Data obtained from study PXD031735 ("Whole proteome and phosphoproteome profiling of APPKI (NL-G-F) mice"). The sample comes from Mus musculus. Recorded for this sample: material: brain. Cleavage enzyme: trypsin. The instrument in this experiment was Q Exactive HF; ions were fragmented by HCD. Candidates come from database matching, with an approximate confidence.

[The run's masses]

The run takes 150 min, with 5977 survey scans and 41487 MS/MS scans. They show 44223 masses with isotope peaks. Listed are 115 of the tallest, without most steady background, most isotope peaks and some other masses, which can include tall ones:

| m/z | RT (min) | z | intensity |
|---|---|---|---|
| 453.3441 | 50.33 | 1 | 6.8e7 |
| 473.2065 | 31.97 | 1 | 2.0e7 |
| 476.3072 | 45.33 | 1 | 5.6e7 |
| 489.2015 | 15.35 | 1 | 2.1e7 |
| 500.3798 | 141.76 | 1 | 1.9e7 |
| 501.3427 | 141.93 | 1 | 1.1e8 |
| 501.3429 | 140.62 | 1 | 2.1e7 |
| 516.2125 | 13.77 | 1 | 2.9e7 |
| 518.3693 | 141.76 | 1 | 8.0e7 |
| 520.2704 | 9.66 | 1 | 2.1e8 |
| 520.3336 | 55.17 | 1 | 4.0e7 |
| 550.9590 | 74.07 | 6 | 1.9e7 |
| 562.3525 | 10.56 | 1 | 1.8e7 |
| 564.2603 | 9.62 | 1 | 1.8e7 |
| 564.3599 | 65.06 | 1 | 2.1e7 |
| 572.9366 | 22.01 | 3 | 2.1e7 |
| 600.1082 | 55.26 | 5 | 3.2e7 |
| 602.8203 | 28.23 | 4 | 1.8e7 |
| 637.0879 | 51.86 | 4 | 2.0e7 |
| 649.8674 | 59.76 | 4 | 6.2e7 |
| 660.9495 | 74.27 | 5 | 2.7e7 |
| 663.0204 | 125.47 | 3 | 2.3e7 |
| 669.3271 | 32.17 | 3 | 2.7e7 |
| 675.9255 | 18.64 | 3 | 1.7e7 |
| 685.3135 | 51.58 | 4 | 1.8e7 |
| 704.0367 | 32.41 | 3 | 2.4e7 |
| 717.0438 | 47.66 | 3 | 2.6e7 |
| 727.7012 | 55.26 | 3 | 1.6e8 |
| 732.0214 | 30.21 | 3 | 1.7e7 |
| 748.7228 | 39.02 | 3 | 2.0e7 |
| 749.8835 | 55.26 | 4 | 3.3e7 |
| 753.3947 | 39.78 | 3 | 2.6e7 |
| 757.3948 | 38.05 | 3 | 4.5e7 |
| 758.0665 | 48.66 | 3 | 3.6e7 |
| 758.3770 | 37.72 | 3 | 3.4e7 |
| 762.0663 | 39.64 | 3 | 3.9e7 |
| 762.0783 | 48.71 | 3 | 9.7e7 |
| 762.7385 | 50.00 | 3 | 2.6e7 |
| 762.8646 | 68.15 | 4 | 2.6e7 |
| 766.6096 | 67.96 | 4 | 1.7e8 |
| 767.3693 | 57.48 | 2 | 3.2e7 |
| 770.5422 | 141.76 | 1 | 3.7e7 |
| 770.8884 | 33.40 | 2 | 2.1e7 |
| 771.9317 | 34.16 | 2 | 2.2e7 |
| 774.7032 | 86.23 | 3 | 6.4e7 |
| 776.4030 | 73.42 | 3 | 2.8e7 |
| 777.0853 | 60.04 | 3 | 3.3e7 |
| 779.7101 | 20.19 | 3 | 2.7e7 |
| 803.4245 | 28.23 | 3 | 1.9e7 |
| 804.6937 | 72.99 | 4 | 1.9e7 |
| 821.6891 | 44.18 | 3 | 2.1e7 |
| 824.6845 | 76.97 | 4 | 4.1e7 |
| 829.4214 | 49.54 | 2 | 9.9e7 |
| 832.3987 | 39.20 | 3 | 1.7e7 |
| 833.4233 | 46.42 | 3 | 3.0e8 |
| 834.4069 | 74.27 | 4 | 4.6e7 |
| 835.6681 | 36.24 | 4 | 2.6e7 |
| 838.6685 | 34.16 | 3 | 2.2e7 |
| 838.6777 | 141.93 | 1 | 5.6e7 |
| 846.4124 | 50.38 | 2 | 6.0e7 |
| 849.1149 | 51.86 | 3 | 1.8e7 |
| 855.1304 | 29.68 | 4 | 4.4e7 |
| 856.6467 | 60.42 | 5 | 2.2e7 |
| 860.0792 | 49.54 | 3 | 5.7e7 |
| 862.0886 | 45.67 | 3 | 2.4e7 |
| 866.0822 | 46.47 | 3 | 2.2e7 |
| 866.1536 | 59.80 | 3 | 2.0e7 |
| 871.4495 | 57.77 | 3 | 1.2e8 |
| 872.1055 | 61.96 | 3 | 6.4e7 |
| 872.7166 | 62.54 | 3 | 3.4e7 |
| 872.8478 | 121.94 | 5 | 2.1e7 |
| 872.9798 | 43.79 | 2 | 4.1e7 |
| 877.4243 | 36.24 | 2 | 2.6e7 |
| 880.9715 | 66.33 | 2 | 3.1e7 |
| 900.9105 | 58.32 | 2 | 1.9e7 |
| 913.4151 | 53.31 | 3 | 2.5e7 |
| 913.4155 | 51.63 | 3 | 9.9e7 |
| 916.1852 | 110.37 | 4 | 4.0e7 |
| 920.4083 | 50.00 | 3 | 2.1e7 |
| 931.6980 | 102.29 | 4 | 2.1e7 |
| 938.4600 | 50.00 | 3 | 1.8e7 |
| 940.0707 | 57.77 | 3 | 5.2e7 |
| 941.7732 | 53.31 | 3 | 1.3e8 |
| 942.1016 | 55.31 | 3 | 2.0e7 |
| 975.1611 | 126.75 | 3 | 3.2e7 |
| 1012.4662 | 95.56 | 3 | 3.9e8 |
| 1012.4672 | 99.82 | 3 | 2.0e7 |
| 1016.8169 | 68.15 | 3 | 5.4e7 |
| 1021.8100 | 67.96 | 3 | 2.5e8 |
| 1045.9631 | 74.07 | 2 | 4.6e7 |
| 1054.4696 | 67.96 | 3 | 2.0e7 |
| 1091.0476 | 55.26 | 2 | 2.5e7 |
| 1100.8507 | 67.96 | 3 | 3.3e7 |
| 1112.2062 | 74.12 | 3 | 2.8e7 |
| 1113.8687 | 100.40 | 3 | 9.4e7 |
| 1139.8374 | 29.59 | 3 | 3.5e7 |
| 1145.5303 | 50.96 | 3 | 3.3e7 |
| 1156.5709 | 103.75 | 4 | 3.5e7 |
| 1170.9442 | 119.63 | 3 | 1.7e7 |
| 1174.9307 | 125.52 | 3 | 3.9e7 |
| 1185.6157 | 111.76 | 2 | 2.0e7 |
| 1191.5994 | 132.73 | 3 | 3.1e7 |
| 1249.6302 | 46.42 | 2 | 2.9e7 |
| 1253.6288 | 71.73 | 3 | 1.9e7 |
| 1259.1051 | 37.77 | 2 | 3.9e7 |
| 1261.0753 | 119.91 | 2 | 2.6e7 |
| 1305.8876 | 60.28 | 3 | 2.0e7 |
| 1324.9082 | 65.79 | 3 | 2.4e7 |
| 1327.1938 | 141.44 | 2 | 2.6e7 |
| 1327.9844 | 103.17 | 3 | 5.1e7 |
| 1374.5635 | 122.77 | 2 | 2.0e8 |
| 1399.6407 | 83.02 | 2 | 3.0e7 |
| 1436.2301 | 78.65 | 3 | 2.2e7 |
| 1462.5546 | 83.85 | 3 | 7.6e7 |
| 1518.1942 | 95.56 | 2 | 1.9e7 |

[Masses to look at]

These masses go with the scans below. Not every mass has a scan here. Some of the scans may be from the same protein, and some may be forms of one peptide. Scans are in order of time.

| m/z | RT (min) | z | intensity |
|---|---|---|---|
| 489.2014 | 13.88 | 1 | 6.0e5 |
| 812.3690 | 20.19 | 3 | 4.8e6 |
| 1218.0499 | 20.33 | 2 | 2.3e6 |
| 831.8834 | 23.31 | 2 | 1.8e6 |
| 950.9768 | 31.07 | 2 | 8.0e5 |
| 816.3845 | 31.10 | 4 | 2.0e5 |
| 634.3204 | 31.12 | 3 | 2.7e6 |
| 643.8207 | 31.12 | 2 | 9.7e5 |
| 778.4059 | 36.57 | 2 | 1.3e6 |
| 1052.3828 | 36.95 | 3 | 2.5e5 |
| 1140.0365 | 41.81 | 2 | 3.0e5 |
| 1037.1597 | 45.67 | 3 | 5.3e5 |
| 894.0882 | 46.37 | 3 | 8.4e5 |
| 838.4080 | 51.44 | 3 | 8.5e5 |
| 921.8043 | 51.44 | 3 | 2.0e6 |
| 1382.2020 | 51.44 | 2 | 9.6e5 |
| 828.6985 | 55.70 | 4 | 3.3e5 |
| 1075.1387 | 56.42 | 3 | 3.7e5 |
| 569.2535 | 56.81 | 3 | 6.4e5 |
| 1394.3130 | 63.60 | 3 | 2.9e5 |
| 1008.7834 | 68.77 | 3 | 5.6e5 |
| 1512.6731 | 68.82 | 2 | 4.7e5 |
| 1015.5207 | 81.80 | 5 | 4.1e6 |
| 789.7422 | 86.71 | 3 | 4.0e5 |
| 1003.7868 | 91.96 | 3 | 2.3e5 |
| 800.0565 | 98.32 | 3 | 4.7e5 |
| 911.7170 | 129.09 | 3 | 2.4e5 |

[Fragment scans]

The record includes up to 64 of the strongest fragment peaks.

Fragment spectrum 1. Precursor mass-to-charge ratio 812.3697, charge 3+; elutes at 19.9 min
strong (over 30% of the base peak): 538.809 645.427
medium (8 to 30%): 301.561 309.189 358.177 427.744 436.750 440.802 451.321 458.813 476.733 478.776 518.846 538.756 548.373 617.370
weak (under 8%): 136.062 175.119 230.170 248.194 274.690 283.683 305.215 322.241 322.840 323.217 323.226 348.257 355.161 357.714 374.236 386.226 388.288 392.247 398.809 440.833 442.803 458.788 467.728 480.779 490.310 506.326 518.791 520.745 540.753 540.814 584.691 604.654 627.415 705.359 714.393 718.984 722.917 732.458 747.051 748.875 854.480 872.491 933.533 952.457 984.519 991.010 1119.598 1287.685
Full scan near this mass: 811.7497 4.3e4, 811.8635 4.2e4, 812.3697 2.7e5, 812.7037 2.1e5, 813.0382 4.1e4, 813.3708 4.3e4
Peak assignments: nothing assigned
Best match: none found

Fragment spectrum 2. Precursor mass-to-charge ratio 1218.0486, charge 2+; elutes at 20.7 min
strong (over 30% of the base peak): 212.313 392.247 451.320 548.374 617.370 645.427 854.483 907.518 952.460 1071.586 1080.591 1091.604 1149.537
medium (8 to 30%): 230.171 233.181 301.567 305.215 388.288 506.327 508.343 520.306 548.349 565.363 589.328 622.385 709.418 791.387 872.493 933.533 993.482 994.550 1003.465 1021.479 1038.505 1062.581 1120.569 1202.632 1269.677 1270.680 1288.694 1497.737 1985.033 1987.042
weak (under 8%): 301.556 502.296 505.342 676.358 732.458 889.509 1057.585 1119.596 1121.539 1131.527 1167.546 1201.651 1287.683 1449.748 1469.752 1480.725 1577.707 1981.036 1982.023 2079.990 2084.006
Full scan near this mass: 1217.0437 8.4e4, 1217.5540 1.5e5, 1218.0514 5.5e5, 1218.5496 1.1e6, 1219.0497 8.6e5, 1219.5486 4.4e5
Peak assignments:
y1 +K(tmtpro): 451.320
y2 +P: 548.374
b1 +(tmtpro)-S: 392.247
b2 +R: 548.349
whole tag: 305.215
Best match: (tmtpro)-SREEEWDPEY(ph)T(ph)PK(tmtpro) picked at isotope +1, probability 45%
Protein: Thyroid hormone receptor-associated protein 3 (Thrap3, Q569Z6), if the peptide is right

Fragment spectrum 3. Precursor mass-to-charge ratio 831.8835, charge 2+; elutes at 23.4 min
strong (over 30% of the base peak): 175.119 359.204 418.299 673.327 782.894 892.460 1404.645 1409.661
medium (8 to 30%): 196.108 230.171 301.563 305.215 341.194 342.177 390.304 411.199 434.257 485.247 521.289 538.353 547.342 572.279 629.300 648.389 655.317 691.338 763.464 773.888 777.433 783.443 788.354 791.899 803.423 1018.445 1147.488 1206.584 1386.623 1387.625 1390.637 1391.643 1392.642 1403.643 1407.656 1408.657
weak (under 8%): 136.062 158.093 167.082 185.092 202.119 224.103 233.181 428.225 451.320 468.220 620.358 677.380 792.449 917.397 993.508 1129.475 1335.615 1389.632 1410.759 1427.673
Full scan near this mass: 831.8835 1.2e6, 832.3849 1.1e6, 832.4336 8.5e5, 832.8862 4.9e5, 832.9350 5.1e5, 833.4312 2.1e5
Peak assignments:
y1 +R: 175.119
y3 +PS: 359.204
b1 +(tmtpro)-L: 418.299
b2 +E: 547.342
b3 +T: 648.389
b4 +E: 777.433
b5 +D: 892.460
b6 +T: 993.508
y1-17: 158.093
y3-18: 341.194
y3-17: 342.177
y4-98: 428.225
y5-98: 485.247
y6-98: 572.279
y7-98: 673.327
y8-98: 788.354
y9-98: 917.397
y10-98: 1018.445
y11-98: 1147.488
b9-98: 1206.584
a1: 390.304
parent-98(2+): 782.894
internal PS-18: 167.082
internal PS: 185.092
whole tag: 305.215
Best match: (tmtpro)-LETEDTSGS(ph)PSR, probability 99%
Protein: Lamin-B2 (Lmnb2, P21619)

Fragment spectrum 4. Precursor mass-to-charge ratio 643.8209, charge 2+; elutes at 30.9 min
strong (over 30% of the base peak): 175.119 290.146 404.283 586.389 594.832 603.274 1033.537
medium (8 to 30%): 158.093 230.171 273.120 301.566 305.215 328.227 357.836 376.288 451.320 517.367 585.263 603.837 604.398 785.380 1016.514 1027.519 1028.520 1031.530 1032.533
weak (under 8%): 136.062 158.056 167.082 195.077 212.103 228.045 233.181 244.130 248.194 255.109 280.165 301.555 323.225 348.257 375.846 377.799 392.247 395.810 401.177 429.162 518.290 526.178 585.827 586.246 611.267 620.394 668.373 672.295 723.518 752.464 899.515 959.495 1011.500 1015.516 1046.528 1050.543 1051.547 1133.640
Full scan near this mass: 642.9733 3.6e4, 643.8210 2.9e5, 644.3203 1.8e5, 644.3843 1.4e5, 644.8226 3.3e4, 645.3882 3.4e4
Peak assignments:
y1 +R: 175.119
y2 +D: 290.146
y5 +PSE: 603.274
b1 +(tmtpro)-V: 404.283
b2 +I: 517.367
y1-17: 158.093
y2-17: 273.120
y3-18: 401.177
y5-18: 585.263
y5-17: 586.246
y6-98: 672.295
y7-98: 785.380
b3-98: 586.389
b6-98: 899.515
a1: 376.288
parent-98(2+): 594.832
internal PSED: 429.162
whole tag: 305.215
Best match: (tmtpro)-VIS(ph)PSEDR, probability 99%
Protein: Protein kinase C alpha type (Prkca, P20444)

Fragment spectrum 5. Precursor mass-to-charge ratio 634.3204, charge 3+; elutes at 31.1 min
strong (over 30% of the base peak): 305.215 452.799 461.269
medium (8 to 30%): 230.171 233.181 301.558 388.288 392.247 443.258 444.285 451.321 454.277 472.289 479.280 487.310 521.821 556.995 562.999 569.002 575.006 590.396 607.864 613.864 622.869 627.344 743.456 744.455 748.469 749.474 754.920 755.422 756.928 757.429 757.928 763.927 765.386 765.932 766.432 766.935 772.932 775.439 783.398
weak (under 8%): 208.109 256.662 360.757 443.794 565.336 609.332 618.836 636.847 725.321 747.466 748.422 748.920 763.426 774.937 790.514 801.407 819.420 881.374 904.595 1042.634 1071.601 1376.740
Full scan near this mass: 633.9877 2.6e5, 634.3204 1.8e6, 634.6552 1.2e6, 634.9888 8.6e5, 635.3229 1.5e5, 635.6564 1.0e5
Peak assignments:
y1 +K(tmtpro): 451.321
y3(2+) +LR: 360.757
y5 +PS: 904.595
y5(2+): 452.799
b1 +(tmtpro)-S: 392.247
y2-17: 590.396
y4-17: 790.514
y5-18(2+): 443.794
y5-17(2+): 444.285
y6-98(2+): 487.310
y9-98(2+): 622.869
b2-98: 461.269
b4-18: 725.321
internal PSLR: 454.277
whole tag: 305.215
Best match: (tmtpro)-SS(ph)PSSS(ph)PSLRK(tmtpro), probability 85%; alternatively (tmtpro)-SS(ph)PS(ph)SSPSLRK(tmtpro), probability 5%
Protein: Protein Aster-A (Gramd1a, Q8VEF1)

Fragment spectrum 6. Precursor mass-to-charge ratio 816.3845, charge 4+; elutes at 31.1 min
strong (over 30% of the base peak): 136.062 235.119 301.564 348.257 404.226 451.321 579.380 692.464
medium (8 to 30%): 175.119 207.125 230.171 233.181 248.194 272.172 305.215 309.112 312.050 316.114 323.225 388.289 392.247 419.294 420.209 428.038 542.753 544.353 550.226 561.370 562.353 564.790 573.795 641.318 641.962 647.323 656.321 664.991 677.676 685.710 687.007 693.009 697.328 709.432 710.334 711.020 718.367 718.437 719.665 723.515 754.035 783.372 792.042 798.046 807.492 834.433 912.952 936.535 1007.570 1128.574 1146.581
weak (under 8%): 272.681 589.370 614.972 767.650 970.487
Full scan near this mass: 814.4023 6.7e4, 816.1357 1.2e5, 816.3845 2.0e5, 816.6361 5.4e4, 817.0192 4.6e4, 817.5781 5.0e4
Peak assignments:
y1 +K(tmtpro): 451.321
y2 +Q: 579.380
y3 +L: 692.464
y4 +D: 807.492
y5 +E: 936.535
y6 +A: 1007.570
y2-18: 561.370
y2-17: 562.353
b2-98: 544.353
b2-98(2+): 272.681
b4-98(2+): 420.209
internal AED: 316.114
internal PHAED: 550.226
whole tag: 305.215
Best match: (tmtpro)-RT(ph)QS(ph)SGQDGRPQEEPHAEDLQK(tmtpro) picked at isotope +1, probability 85%
Protein: Phosphatidylinositol 4-phosphate 5-kinase type-1 gamma (Pip5k1c, O70161)

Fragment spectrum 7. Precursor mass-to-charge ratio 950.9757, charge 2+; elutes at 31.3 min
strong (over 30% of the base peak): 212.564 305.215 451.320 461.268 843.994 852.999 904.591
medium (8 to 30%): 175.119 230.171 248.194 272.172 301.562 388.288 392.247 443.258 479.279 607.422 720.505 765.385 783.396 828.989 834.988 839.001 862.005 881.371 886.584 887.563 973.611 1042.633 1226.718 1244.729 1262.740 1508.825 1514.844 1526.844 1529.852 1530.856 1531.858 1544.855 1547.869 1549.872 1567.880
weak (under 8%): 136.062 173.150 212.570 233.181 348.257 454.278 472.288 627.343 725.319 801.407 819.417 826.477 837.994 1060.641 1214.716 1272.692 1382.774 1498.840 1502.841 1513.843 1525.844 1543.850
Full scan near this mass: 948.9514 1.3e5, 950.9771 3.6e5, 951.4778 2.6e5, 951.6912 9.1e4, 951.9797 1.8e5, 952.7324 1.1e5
The same neutral mass as scan 5, in a different charge state and at about the same time. Recurring here: that scan's b1, y1 and y5.
Peak assignments:
y1 +K(tmtpro): 451.320
y2 +R: 607.422
y3 +L: 720.505
y5 +PS: 904.591
b1 +(tmtpro)-S: 392.247
y5-18: 886.584
y5-17: 887.563
y6-98: 973.611
y7-98: 1060.641
y9-98: 1244.729
b2-98: 461.268
b4-18: 725.319
internal PSLR: 454.278
whole tag: 305.215
Best match: (tmtpro)-SS(ph)PSSS(ph)PSLRK(tmtpro), probability 85%; alternatively (tmtpro)-SSPS(ph)SS(ph)PSLRK(tmtpro), probability 5%
Protein: Protein Aster-A (Gramd1a, Q8VEF1)

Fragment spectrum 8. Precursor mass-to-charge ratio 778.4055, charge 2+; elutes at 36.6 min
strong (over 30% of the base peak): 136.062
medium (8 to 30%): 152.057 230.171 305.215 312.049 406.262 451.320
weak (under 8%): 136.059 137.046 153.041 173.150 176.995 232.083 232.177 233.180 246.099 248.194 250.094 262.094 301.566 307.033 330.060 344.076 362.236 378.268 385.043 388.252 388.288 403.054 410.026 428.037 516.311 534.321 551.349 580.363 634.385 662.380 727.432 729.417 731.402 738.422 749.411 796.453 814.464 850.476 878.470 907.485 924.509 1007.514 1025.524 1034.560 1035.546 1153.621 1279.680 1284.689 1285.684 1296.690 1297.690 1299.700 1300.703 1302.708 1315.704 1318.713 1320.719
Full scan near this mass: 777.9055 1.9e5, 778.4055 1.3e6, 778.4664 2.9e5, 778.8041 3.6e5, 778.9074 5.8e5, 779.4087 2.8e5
Peak assignments:
y1 +K(tmtpro): 451.320
y2 +E: 580.363
y3 +F: 727.432
b1 +(tmtpro)-T: 406.262
b2 +Q: 534.321
b3 +Q: 662.380
y4-98: 796.453
y5-98: 924.509
b2-18: 516.311
b4-98: 731.402
b5-98: 878.470
b6-98: 1007.514
a1: 378.268
a3: 634.385
parent-98(2+): 729.417
whole tag: 305.215
Best match: (tmtpro)-TQQS(ph)FEK(tmtpro), probability 99%
Protein: Ubiquitin-associated protein 2-like (Ubap2l, Q80X50)

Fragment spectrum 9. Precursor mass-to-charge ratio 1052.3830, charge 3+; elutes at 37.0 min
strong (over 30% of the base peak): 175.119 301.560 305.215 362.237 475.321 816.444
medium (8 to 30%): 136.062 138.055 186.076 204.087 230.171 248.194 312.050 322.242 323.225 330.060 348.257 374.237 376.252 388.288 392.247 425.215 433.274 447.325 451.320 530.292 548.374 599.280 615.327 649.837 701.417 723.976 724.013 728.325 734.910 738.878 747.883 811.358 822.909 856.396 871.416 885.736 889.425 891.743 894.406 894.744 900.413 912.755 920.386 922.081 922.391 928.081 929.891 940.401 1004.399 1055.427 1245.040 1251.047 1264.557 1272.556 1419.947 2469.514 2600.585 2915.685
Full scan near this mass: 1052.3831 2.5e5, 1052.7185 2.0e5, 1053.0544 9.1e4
Peak assignments:
y1 +R: 175.119
y3 +SY: 425.215
y5 +SS: 599.280
y6 +E: 728.325
y8 +EM(ox): 1004.399
b1 +(tmtpro)-G: 362.237
b2 +L: 475.321
b4 +PE: 701.417
b5 +D: 816.444
b7(2+) +SR: 530.292
y7-64: 811.358
y8-64: 940.401
y9-64: 1055.427
b9-98(2+): 615.327
a2: 447.325
whole tag: 305.215
Best match: (tmtpro)-GLPEDSRS(ph)TS(ph)S(ph)HGT(ph)DEM(ox)ESSSYR, probability 40%; alternatively (tmtpro)-GLPEDSRST(ph)S(ph)S(ph)HGT(ph)DEM(ox)ESSSYR, probability 35%
Protein: PHD finger protein 6 (Phf6, Q9D4J7), if the peptide is right

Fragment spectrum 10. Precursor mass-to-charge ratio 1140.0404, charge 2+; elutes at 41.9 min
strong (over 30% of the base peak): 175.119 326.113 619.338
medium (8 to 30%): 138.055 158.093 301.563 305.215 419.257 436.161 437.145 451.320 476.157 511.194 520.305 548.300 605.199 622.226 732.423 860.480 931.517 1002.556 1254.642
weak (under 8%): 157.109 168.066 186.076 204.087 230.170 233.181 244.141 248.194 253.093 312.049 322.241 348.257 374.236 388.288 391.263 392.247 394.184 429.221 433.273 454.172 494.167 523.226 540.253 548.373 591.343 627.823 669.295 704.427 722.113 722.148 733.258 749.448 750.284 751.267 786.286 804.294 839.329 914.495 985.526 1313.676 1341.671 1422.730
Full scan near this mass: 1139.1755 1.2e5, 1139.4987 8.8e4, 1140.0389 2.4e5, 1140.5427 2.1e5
Peak assignments:
y1 +R: 175.119
y2 +C(triox): 326.113
y3 +Q: 454.172
y4 +G: 511.194
y7 +AQE: 839.329
b1 +(tmtpro)-N: 419.257
b2 +E: 548.300
b3 +A: 619.338
b4 +I: 732.423
b5 +Q: 860.480
b6 +A: 931.517
b7 +A: 1002.556
b9 +HD: 1254.642
b9(2+): 627.823
b10 +S: 1341.671
y1-18: 157.109
y1-17: 158.093
y3-18: 436.161
y3-17: 437.145
y4-17: 494.167
y5-18: 622.226
y6-18: 750.284
y6-17: 751.267
b6-17: 914.495
b7-17: 985.526
b11-18: 1422.730
a1: 391.263
a2: 520.305
a3: 591.343
a4: 704.427
a10: 1313.676
internal HD: 253.093
whole tag: 305.215
Best match: (tmtpro)-NEAIQAAHDSVAQEGQC(triox)R, probability 90%
Protein: Ubiquitin carboxyl-terminal hydrolase isozyme L1 (Uchl1, Q9R0P9)

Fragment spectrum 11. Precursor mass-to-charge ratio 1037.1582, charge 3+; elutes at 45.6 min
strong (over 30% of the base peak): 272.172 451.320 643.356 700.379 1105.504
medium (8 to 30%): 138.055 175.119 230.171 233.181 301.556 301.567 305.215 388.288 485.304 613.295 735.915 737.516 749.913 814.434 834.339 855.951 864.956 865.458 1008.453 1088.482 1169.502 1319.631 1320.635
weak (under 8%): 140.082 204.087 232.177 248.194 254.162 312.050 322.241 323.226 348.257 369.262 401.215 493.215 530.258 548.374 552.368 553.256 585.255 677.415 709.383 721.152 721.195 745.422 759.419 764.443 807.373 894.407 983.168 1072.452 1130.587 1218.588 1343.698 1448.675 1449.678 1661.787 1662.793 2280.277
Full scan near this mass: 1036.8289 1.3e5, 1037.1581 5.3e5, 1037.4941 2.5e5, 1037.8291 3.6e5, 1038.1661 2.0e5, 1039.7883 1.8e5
Peak assignments:
y1 +R: 175.119
y2 +P: 272.172
y3 +E: 401.215
y4 +E: 530.258
y9: 1072.452
y10 +P: 1169.502
y10(2+): 585.255
b1 +(tmtpro)-K(tmtpro): 737.516
b1(2+): 369.262
y2-18: 254.162
y5-64: 613.295
y7-64: 807.373
y8-64: 894.407
y9-64: 1008.453
y10-64: 1105.504
y10-64(2+): 553.256
y11-64: 1218.588
y12-64: 1319.631
y13-64: 1448.675
y15-64: 1661.787
b3-98(2+): 485.304
b6-98(2+): 643.356
b7-98(2+): 700.379
b8-98(2+): 749.913
b9-98(2+): 814.434
b10-98(2+): 864.956
internal PNSGH: 493.215
whole tag: 305.215
b10-98(2+) iso1: 865.458
y12-64 iso1: 1320.635
y13-64 iso1: 1449.678
y15-64 iso1: 1662.793
Best match: (tmtpro)-K(tmtpro)YS(ph)NSDNVETIPNSGHM(ox)EEPR picked at isotope +1, probability 95%
Protein: Metabotropic glycine receptor (Gpr158, Q8C419)

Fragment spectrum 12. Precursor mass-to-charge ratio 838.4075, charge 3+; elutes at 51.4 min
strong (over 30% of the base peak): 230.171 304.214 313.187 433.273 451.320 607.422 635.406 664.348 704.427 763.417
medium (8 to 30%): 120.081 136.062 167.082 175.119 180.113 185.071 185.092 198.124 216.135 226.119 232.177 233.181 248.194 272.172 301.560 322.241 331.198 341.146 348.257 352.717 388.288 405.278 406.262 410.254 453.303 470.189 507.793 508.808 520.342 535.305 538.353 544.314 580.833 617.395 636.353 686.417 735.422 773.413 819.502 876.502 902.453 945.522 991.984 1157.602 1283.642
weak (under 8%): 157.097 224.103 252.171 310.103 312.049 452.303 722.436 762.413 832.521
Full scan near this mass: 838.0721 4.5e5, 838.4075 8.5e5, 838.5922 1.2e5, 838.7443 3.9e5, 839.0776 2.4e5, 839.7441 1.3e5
Peak assignments:
y1 +R: 175.119
y2 +K(tmtpro): 607.422
y2(2+): 304.214
y4 +PD: 819.502
y4(2+): 410.254
b1 +(tmtpro)-Q: 433.273
b4 +PQD: 773.413
b5 +E: 902.453
y7-98(2+): 544.314
a1: 405.278
internal PQD: 341.146
internal PQDE: 470.189
Imm-F: 120.081
Best match: (tmtpro)-QPQDEFYDQAS(ph)PDK(tmtpro)R picked at isotope +1, probability 70%; alternatively (tmtpro)-QPQDEFY(ph)DQASPDK(tmtpro)R picked at isotope +1, probability 15%
Protein: Protocadherin 9 (Pcdh9, F8VPK8)

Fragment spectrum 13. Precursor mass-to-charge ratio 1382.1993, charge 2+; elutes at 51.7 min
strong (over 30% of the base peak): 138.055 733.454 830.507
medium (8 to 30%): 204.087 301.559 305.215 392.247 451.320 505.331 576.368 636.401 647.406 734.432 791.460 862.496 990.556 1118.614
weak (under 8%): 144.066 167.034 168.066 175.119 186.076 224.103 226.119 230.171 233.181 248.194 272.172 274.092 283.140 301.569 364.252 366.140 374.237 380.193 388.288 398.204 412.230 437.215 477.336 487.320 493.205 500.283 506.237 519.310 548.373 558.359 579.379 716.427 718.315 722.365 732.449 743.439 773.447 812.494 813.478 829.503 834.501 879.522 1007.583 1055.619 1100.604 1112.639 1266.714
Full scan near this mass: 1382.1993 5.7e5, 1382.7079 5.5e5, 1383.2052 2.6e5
Peak assignments:
y1 +K(tmtpro): 451.320
y2 +Q: 579.379
y3 +G: 636.401
y4 +P: 733.454
y5 +P: 830.507
y7 +PQ: 1055.619
y8 +G: 1112.639
y10 +PG: 1266.714
b1 +(tmtpro)-S: 392.247
b2 +L: 505.331
b3 +A: 576.368
b4 +A: 647.406
b5 +S: 734.432
b6 +G: 791.460
b7 +A: 862.496
b8 +Q: 990.556
b9 +Q: 1118.614
y5-17: 813.478
b2-18: 487.320
b3-18: 558.359
b5-18: 716.427
b6-18: 773.447
b9-18: 1100.604
a1: 364.252
a2: 477.336
a3: 548.373
a7: 834.501
internal QP: 226.119
internal GPQ: 283.140
internal GPQP: 380.193
internal PGGPQ: 437.215
whole tag: 305.215
Best match: (tmtpro)-SLAASGAQQPDS(ph)PGGPQPPGQK(tmtpro), probability 99%
Protein: Intracellular hyaluronan-binding protein 4 (Habp4, Q9JKS5)

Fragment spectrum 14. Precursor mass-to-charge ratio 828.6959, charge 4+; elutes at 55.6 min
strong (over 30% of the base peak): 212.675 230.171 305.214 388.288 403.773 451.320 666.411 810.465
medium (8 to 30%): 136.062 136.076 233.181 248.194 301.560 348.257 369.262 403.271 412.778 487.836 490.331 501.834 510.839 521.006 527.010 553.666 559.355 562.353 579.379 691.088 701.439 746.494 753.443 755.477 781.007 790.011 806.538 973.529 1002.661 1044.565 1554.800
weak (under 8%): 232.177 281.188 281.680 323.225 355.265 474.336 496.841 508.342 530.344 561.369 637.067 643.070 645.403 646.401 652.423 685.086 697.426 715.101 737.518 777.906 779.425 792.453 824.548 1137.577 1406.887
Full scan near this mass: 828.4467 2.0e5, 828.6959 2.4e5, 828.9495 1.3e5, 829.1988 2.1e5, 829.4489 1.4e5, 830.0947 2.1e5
Peak assignments:
y1 +K(tmtpro): 451.320
y2 +Q: 579.379
y3 +S: 666.411
y4 +S: 753.443
y5 +G: 810.465
y6 +Y: 973.529
y7 +A: 1044.565
y13: 1554.800
y13(2+): 777.906
b1 +(tmtpro)-K(tmtpro): 737.518
b1(2+): 369.262
y2-18: 561.369
y2-17: 562.353
y2-17(2+): 281.680
y5-18: 792.453
b2-98: 806.538
b2-98(2+): 403.773
b4-98: 1002.661
b4-98(2+): 501.834
b5-98(2+): 530.344
b6-98(2+): 746.494
internal GK(tmtpro): 490.331
Imm-Y: 136.076
whole tag: 305.214
Best match: (tmtpro)-K(tmtpro)S(ph)PVGK(tmtpro)S(ph)PPATGSAYGSSQK(tmtpro) picked at isotope +1, probability 70%; alternatively (tmtpro)-K(tmtpro)S(ph)PVGK(tmtpro)SPPAT(ph)GSAYGSSQK(tmtpro) picked at isotope +1, probability 15%; alternatively (tmtpro)-K(tmtpro)S(ph)PVGK(tmtpro)SPPATGS(ph)AYGSSQK(tmtpro) picked at isotope +1, probability 15%
Protein: Thyroid hormone receptor-associated protein 3 (Thrap3, Q569Z6)

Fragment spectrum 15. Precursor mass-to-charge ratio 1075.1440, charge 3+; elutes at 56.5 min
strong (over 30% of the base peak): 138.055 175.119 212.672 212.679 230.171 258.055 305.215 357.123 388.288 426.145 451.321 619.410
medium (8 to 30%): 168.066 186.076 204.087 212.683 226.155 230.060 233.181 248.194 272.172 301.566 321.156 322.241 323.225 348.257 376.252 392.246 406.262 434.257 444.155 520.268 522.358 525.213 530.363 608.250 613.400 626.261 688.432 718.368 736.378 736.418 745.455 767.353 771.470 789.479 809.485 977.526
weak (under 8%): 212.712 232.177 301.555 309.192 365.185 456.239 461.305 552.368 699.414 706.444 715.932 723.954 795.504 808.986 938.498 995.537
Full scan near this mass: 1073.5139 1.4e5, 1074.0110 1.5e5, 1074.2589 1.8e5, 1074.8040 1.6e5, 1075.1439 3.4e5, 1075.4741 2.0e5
Peak assignments: nothing assigned
Best match: unidentified

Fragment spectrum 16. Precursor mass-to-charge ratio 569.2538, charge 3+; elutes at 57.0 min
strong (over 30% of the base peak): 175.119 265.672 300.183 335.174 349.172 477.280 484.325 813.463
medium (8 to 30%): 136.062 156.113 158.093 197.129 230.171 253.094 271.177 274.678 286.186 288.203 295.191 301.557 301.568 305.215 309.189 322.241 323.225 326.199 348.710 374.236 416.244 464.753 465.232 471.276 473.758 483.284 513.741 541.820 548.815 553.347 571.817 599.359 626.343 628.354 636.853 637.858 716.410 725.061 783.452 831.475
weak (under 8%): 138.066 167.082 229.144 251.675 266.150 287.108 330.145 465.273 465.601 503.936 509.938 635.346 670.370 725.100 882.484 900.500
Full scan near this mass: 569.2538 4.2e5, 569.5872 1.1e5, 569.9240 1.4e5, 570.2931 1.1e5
Peak assignments:
y1 +R: 175.119
y2 +L: 288.203
y4 +PV: 484.325
y1-17: 158.093
y2-17: 271.177
y5-98: 553.347
y6-98: 716.410
y7-98: 813.463
b2-98(2+): 265.672
b3-98(2+): 349.172
whole tag: 305.215
Best match: (tmtpro)-S(ph)RS(ph)PYS(ph)PVLR, probability 99%
Protein: Cyclin-dependent kinase 13 (Cdk13, Q69ZA1)

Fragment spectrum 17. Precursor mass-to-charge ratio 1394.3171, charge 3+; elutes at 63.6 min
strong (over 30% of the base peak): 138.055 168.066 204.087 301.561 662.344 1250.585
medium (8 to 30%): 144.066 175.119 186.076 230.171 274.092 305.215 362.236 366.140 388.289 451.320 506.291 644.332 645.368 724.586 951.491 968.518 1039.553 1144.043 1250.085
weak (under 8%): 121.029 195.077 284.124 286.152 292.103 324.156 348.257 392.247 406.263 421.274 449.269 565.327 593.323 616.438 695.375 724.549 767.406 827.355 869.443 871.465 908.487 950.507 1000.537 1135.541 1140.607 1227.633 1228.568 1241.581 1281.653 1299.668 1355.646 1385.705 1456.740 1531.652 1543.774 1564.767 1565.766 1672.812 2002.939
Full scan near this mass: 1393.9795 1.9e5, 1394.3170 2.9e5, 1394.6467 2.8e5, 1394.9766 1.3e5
Peak assignments:
y1 +R: 175.119
y6: 645.368
y8 +PE: 871.465
y9 +P: 968.518
y10 +A: 1039.553
y11 +T: 1140.607
y12 +S: 1227.633
y14 +SA: 1385.705
y15 +A: 1456.740
y16 +S: 1543.774
y17 +E: 1672.812
y22(2+): 1144.043
y24(2+) +PD: 1250.085
b1 +(tmtpro)-G: 362.236
b2 +S: 449.269
b3 +G: 506.291
b4 +S: 593.323
y9-18: 950.507
y9-17: 951.491
y13-17: 1281.653
y22-17(2+): 1135.541
y24-17(2+): 1241.581
b5-98: 662.344
b8-98: 1000.537
b11-98: 1299.668
a2: 421.274
a4: 565.327
internal PAD: 284.124
internal PPE: 324.156
whole tag: 305.215
y24(2+) iso1: 1250.585
Best match: (tmtpro)-GSGSS(ph)PQLANNPADPDREAEEESASASTAPPEGTQLAR picked at isotope +2, probability 98%
Protein: Msx2-interacting protein (Spen, Q62504)

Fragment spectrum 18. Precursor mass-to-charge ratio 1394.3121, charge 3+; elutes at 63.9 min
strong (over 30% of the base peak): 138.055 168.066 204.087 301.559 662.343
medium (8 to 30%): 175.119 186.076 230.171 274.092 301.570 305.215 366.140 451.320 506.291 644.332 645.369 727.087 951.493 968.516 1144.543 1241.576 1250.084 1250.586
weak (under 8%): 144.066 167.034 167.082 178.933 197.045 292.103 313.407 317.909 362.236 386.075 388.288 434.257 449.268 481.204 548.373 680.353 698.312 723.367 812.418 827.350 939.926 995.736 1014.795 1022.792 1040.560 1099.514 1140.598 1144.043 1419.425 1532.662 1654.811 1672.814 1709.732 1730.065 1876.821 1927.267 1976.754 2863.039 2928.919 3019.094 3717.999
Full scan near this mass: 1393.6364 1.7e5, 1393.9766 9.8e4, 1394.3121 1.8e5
Peak assignments:
y1 +R: 175.119
y6: 645.369
y9 +PPE: 968.516
y11 +TA: 1140.598
y17: 1672.814
y22(2+): 1144.043
y24(2+) +PD: 1250.084
b1 +(tmtpro)-G: 362.236
b2 +S: 449.268
b3 +G: 506.291
y9-17: 951.493
y17-18: 1654.811
y24-17(2+): 1241.576
b5-98: 662.343
internal PDREAE: 698.312
whole tag: 305.215
y22(2+) iso1: 1144.543
y24(2+) iso1: 1250.586
Best match: (tmtpro)-GSGSS(ph)PQLANNPADPDREAEEESASASTAPPEGTQLAR picked at isotope +2, probability 75%; alternatively (tmtpro)-GSGS(ph)SPQLANNPADPDREAEEESASASTAPPEGTQLAR picked at isotope +2, probability 10%
Protein: Msx2-interacting protein (Spen, Q62504)

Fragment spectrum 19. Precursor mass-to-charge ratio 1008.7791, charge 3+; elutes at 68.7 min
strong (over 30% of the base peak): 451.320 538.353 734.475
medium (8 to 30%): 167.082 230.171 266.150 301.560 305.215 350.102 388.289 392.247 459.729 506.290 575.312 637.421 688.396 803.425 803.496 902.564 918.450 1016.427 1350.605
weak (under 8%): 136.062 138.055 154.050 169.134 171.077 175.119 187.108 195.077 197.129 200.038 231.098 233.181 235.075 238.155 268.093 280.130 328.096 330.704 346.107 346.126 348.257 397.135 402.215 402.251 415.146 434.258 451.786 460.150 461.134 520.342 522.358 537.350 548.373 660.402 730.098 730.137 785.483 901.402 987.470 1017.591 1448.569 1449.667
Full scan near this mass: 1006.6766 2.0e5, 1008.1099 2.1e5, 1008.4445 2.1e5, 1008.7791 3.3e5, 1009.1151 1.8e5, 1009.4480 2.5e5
Peak assignments:
y1 +K(tmtpro): 451.320
y2 +S: 538.353
y3 +V: 637.421
y4 +P: 734.475
b1 +(tmtpro)-S: 392.247
b2 +N: 506.290
b5 +S(ph)LD: 901.402
b6 +D: 1016.427
b10: 1448.569
y2-18: 520.342
y5-98: 803.496
y5-98(2+): 402.251
y6-98: 902.564
y6-98(2+): 451.786
y7-98: 1017.591
b3-98: 575.312
b4-98: 688.396
b5-98: 803.425
b6-98: 918.450
b10-98: 1350.605
b11-98: 1449.667
internal PV-28: 169.134
internal VS: 187.108
internal PV: 197.129
internal TE: 231.098
internal SM(ox): 235.075
internal TED: 346.126
internal SM(ox)D: 350.102
whole tag: 305.215
Best match: (tmtpro)-SNS(ph)LDDSTEDVQSM(ox)DVS(ph)PVSK(tmtpro), probability 99%
Protein: MAP7 domain-containing protein 2 (Map7d2, A2AG50)

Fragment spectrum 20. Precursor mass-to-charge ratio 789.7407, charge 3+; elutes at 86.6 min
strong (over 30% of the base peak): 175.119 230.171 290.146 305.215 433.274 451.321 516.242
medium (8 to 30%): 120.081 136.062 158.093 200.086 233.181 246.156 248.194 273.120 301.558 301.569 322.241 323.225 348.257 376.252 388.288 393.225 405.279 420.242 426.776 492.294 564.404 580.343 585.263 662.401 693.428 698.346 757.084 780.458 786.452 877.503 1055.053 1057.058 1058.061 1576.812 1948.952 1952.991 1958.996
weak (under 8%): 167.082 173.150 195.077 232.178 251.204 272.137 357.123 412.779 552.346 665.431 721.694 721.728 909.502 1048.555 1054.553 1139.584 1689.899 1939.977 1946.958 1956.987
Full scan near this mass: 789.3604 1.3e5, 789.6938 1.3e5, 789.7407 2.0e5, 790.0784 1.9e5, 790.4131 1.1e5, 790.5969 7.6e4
Peak assignments:
y1 +R: 175.119
y2 +D: 290.146
y4 +PE: 516.242
b1 +(tmtpro)-Q: 433.274
b2 +F: 580.343
b3 +L: 693.428
b4 +S: 780.458
b5 +E: 909.502
b7 +TE: 1139.584
b8(2+) +K(tmtpro): 786.452
y1-17: 158.093
y2-18: 272.137
y2-17: 273.120
y5-98: 585.263
y6-98: 698.346
y11-98: 1576.812
y12-98: 1689.899
b10-98(2+): 877.503
a1: 405.279
a2: 552.346
a3: 665.431
parent-98(3+): 757.084
Imm-F: 120.081
whole tag: 305.215
Best match: (tmtpro)-QFLSETEK(tmtpro)LS(ph)PEDR, probability 99%
Protein: Ubiquitin carboxyl-terminal hydrolase isozyme L1 (Uchl1, Q9R0P9)

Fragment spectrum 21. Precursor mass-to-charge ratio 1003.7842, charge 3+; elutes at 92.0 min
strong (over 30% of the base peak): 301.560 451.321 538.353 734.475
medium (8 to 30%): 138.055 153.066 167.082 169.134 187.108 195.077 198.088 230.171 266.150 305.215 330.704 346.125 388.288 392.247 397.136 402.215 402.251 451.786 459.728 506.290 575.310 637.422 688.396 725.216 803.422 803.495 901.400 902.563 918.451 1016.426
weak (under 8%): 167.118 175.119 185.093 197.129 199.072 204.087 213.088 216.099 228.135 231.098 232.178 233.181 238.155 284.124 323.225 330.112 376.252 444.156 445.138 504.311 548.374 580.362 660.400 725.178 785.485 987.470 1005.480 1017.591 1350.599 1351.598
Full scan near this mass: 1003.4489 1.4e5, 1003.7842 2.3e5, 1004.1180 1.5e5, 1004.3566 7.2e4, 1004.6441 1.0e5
Peak assignments:
y1 +K(tmtpro): 451.321
y2 +S: 538.353
y3 +V: 637.422
y4 +P: 734.475
b1 +(tmtpro)-S: 392.247
b2 +N: 506.290
b5 +S(ph)LD: 901.400
b6 +D: 1016.426
y5-98: 803.495
y5-98(2+): 402.251
y6-98: 902.563
y6-98(2+): 451.786
y7-98: 1017.591
b3-98: 575.310
b4-98: 688.396
b5-98: 803.422
b6-98: 918.451
b7-98: 1005.480
b10-98: 1350.599
internal PV-28: 169.134
internal VS: 187.108
internal PV: 197.129
internal QS-18: 198.088
internal TE-18: 213.088
internal QS: 216.099
internal VQ: 228.135
internal TE: 231.098
internal TED: 346.125
whole tag: 305.215
b10-98 iso1: 1351.598
Best match: (tmtpro)-SNS(ph)LDDSTEDVQSMDVS(ph)PVSK(tmtpro) picked at isotope +1, probability 99%
Protein: MAP7 domain-containing protein 2 (Map7d2, A2AG50)

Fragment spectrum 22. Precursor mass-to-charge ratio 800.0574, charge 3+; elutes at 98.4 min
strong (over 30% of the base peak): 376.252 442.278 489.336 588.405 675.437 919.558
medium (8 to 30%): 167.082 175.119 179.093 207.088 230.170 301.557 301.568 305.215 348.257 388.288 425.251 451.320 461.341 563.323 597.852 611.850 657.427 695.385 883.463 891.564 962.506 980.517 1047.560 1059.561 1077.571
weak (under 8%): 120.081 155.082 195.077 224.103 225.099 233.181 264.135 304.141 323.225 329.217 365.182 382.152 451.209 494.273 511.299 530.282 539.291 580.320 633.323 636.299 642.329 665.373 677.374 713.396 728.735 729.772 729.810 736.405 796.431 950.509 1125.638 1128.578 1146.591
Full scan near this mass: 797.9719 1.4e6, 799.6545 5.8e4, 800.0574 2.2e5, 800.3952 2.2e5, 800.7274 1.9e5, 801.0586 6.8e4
Peak assignments:
y1 +R: 175.119
y4 +PGI: 442.278
b1 +(tmtpro)-A: 376.252
b2 +I: 489.336
b3 +V: 588.405
b4 +S: 675.437
b6 +PF: 919.558
y4-17: 425.251
y5-98: 511.299
y7-98: 695.385
y8-98: 796.431
y9-98: 883.463
y10-98: 980.517
y11-98: 1077.571
y11-98(2+): 539.291
b4-18: 657.427
b8-98: 1125.638
b8-98(2+): 563.323
b9-98(2+): 611.850
a1: 348.257
a2: 461.341
a6: 891.564
internal PG: 155.082
Imm-F: 120.081
whole tag: 305.215
Best match: (tmtpro)-AIVSPFHS(ph)PPSTPSS(ph)PGIR, probability 75%; alternatively (tmtpro)-AIVSPFHS(ph)PPST(ph)PSSPGIR, probability 20%
Protein: CapZ-interacting protein (Rcsd1, Q3UZA1)

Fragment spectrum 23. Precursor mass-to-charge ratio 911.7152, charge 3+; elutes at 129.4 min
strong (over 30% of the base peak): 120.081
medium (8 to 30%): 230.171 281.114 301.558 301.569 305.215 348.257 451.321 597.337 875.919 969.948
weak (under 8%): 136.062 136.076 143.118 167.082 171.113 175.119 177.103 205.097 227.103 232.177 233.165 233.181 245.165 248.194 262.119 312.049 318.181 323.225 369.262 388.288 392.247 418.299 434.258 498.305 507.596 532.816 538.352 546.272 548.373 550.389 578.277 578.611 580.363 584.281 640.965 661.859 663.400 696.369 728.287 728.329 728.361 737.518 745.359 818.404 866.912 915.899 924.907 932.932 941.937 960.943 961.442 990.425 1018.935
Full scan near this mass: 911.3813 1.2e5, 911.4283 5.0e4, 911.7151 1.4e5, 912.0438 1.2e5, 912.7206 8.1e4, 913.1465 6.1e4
Peak assignments: nothing assigned
Best match: no confident match

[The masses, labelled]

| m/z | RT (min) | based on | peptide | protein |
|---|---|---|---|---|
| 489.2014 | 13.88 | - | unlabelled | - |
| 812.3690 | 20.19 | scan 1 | unlabelled | - |
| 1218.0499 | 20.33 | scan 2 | (tmtpro)-SREEEWDPEY(ph)T(ph)PK(tmtpro) picked at isotope +1 (only a guess) | Thrap3, if the peptide is right |
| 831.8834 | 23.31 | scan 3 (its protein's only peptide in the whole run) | (tmtpro)-LETEDTSGS(ph)PSR | Lmnb2 (rests on one peptide) |
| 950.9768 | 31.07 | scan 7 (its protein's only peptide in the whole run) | (tmtpro)-SS(ph)PSSS(ph)PSLRK(tmtpro) (site uncertain) | Gramd1a (rests on one peptide) |
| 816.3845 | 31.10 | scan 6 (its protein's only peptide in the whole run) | (tmtpro)-RT(ph)QS(ph)SGQDGRPQEEPHAEDLQK(tmtpro) picked at isotope +1 | Pip5k1c (rests on one peptide) |
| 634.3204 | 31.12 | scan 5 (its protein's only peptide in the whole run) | (tmtpro)-SS(ph)PSSS(ph)PSLRK(tmtpro) (site uncertain) | Gramd1a (rests on one peptide) |
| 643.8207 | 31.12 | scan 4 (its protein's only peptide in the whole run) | (tmtpro)-VIS(ph)PSEDR | Prkca (rests on one peptide) |
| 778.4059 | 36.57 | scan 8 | (tmtpro)-TQQS(ph)FEK(tmtpro) | Ubap2l |
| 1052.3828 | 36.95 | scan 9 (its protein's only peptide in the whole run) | (tmtpro)-GLPEDSRS(ph)TS(ph)S(ph)HGT(ph)DEM(ox)ESSSYR (only a guess) | Phf6, if the peptide is right (rests on one peptide) |
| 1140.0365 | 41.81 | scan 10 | (tmtpro)-NEAIQAAHDSVAQEGQC(triox)R | Uchl1 |
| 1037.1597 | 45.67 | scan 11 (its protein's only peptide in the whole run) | (tmtpro)-K(tmtpro)YS(ph)NSDNVETIPNSGHM(ox)EEPR picked at isotope +1 | Gpr158 (rests on one peptide) |
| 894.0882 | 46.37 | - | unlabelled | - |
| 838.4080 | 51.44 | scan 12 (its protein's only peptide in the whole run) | (tmtpro)-QPQDEFYDQAS(ph)PDK(tmtpro)R picked at isotope +1 (site uncertain) | Pcdh9 (rests on one peptide) |
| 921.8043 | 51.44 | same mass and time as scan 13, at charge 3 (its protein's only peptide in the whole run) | (tmtpro)-SLAASGAQQPDS(ph)PGGPQPPGQK(tmtpro) | Habp4 (rests on one peptide) |
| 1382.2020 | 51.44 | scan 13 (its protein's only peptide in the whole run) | (tmtpro)-SLAASGAQQPDS(ph)PGGPQPPGQK(tmtpro) | Habp4 (rests on one peptide) |
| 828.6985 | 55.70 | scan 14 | (tmtpro)-K(tmtpro)S(ph)PVGK(tmtpro)S(ph)PPATGSAYGSSQK(tmtpro) picked at isotope +1 (site uncertain) | Thrap3 |
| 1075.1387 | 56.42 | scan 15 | unlabelled | - |
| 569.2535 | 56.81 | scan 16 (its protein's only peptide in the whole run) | (tmtpro)-S(ph)RS(ph)PYS(ph)PVLR | Cdk13 (rests on one peptide) |
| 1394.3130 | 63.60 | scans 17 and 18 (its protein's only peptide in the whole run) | (tmtpro)-GSGSS(ph)PQLANNPADPDREAEEESASASTAPPEGTQLAR picked at isotope +2 | Spen (rests on one peptide) |
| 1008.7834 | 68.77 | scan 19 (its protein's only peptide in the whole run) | (tmtpro)-SNS(ph)LDDSTEDVQSM(ox)DVS(ph)PVSK(tmtpro) | Map7d2 (rests on one peptide) |
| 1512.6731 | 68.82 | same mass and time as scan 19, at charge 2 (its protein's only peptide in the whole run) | (tmtpro)-SNS(ph)LDDSTEDVQSM(ox)DVS(ph)PVSK(tmtpro) | Map7d2 (rests on one peptide) |
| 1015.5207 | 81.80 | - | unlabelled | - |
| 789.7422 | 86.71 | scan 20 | (tmtpro)-QFLSETEK(tmtpro)LS(ph)PEDR | Uchl1 |
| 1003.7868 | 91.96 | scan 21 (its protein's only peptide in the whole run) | (tmtpro)-SNS(ph)LDDSTEDVQSMDVS(ph)PVSK(tmtpro) picked at isotope +1 | Map7d2 (rests on one peptide) |
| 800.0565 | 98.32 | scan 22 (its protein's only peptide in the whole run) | (tmtpro)-AIVSPFHS(ph)PPSTPSS(ph)PGIR (site uncertain) | Rcsd1 (rests on one peptide) |
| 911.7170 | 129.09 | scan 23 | unlabelled | - |

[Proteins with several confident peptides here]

- Scans 10 and 20: 2 peptides of Ubiquitin carboxyl-terminal hydrolase isozyme L1 (Uchl1, Q9R0P9). These scans cover residues 116-129 and 136-153 of its 223 residues.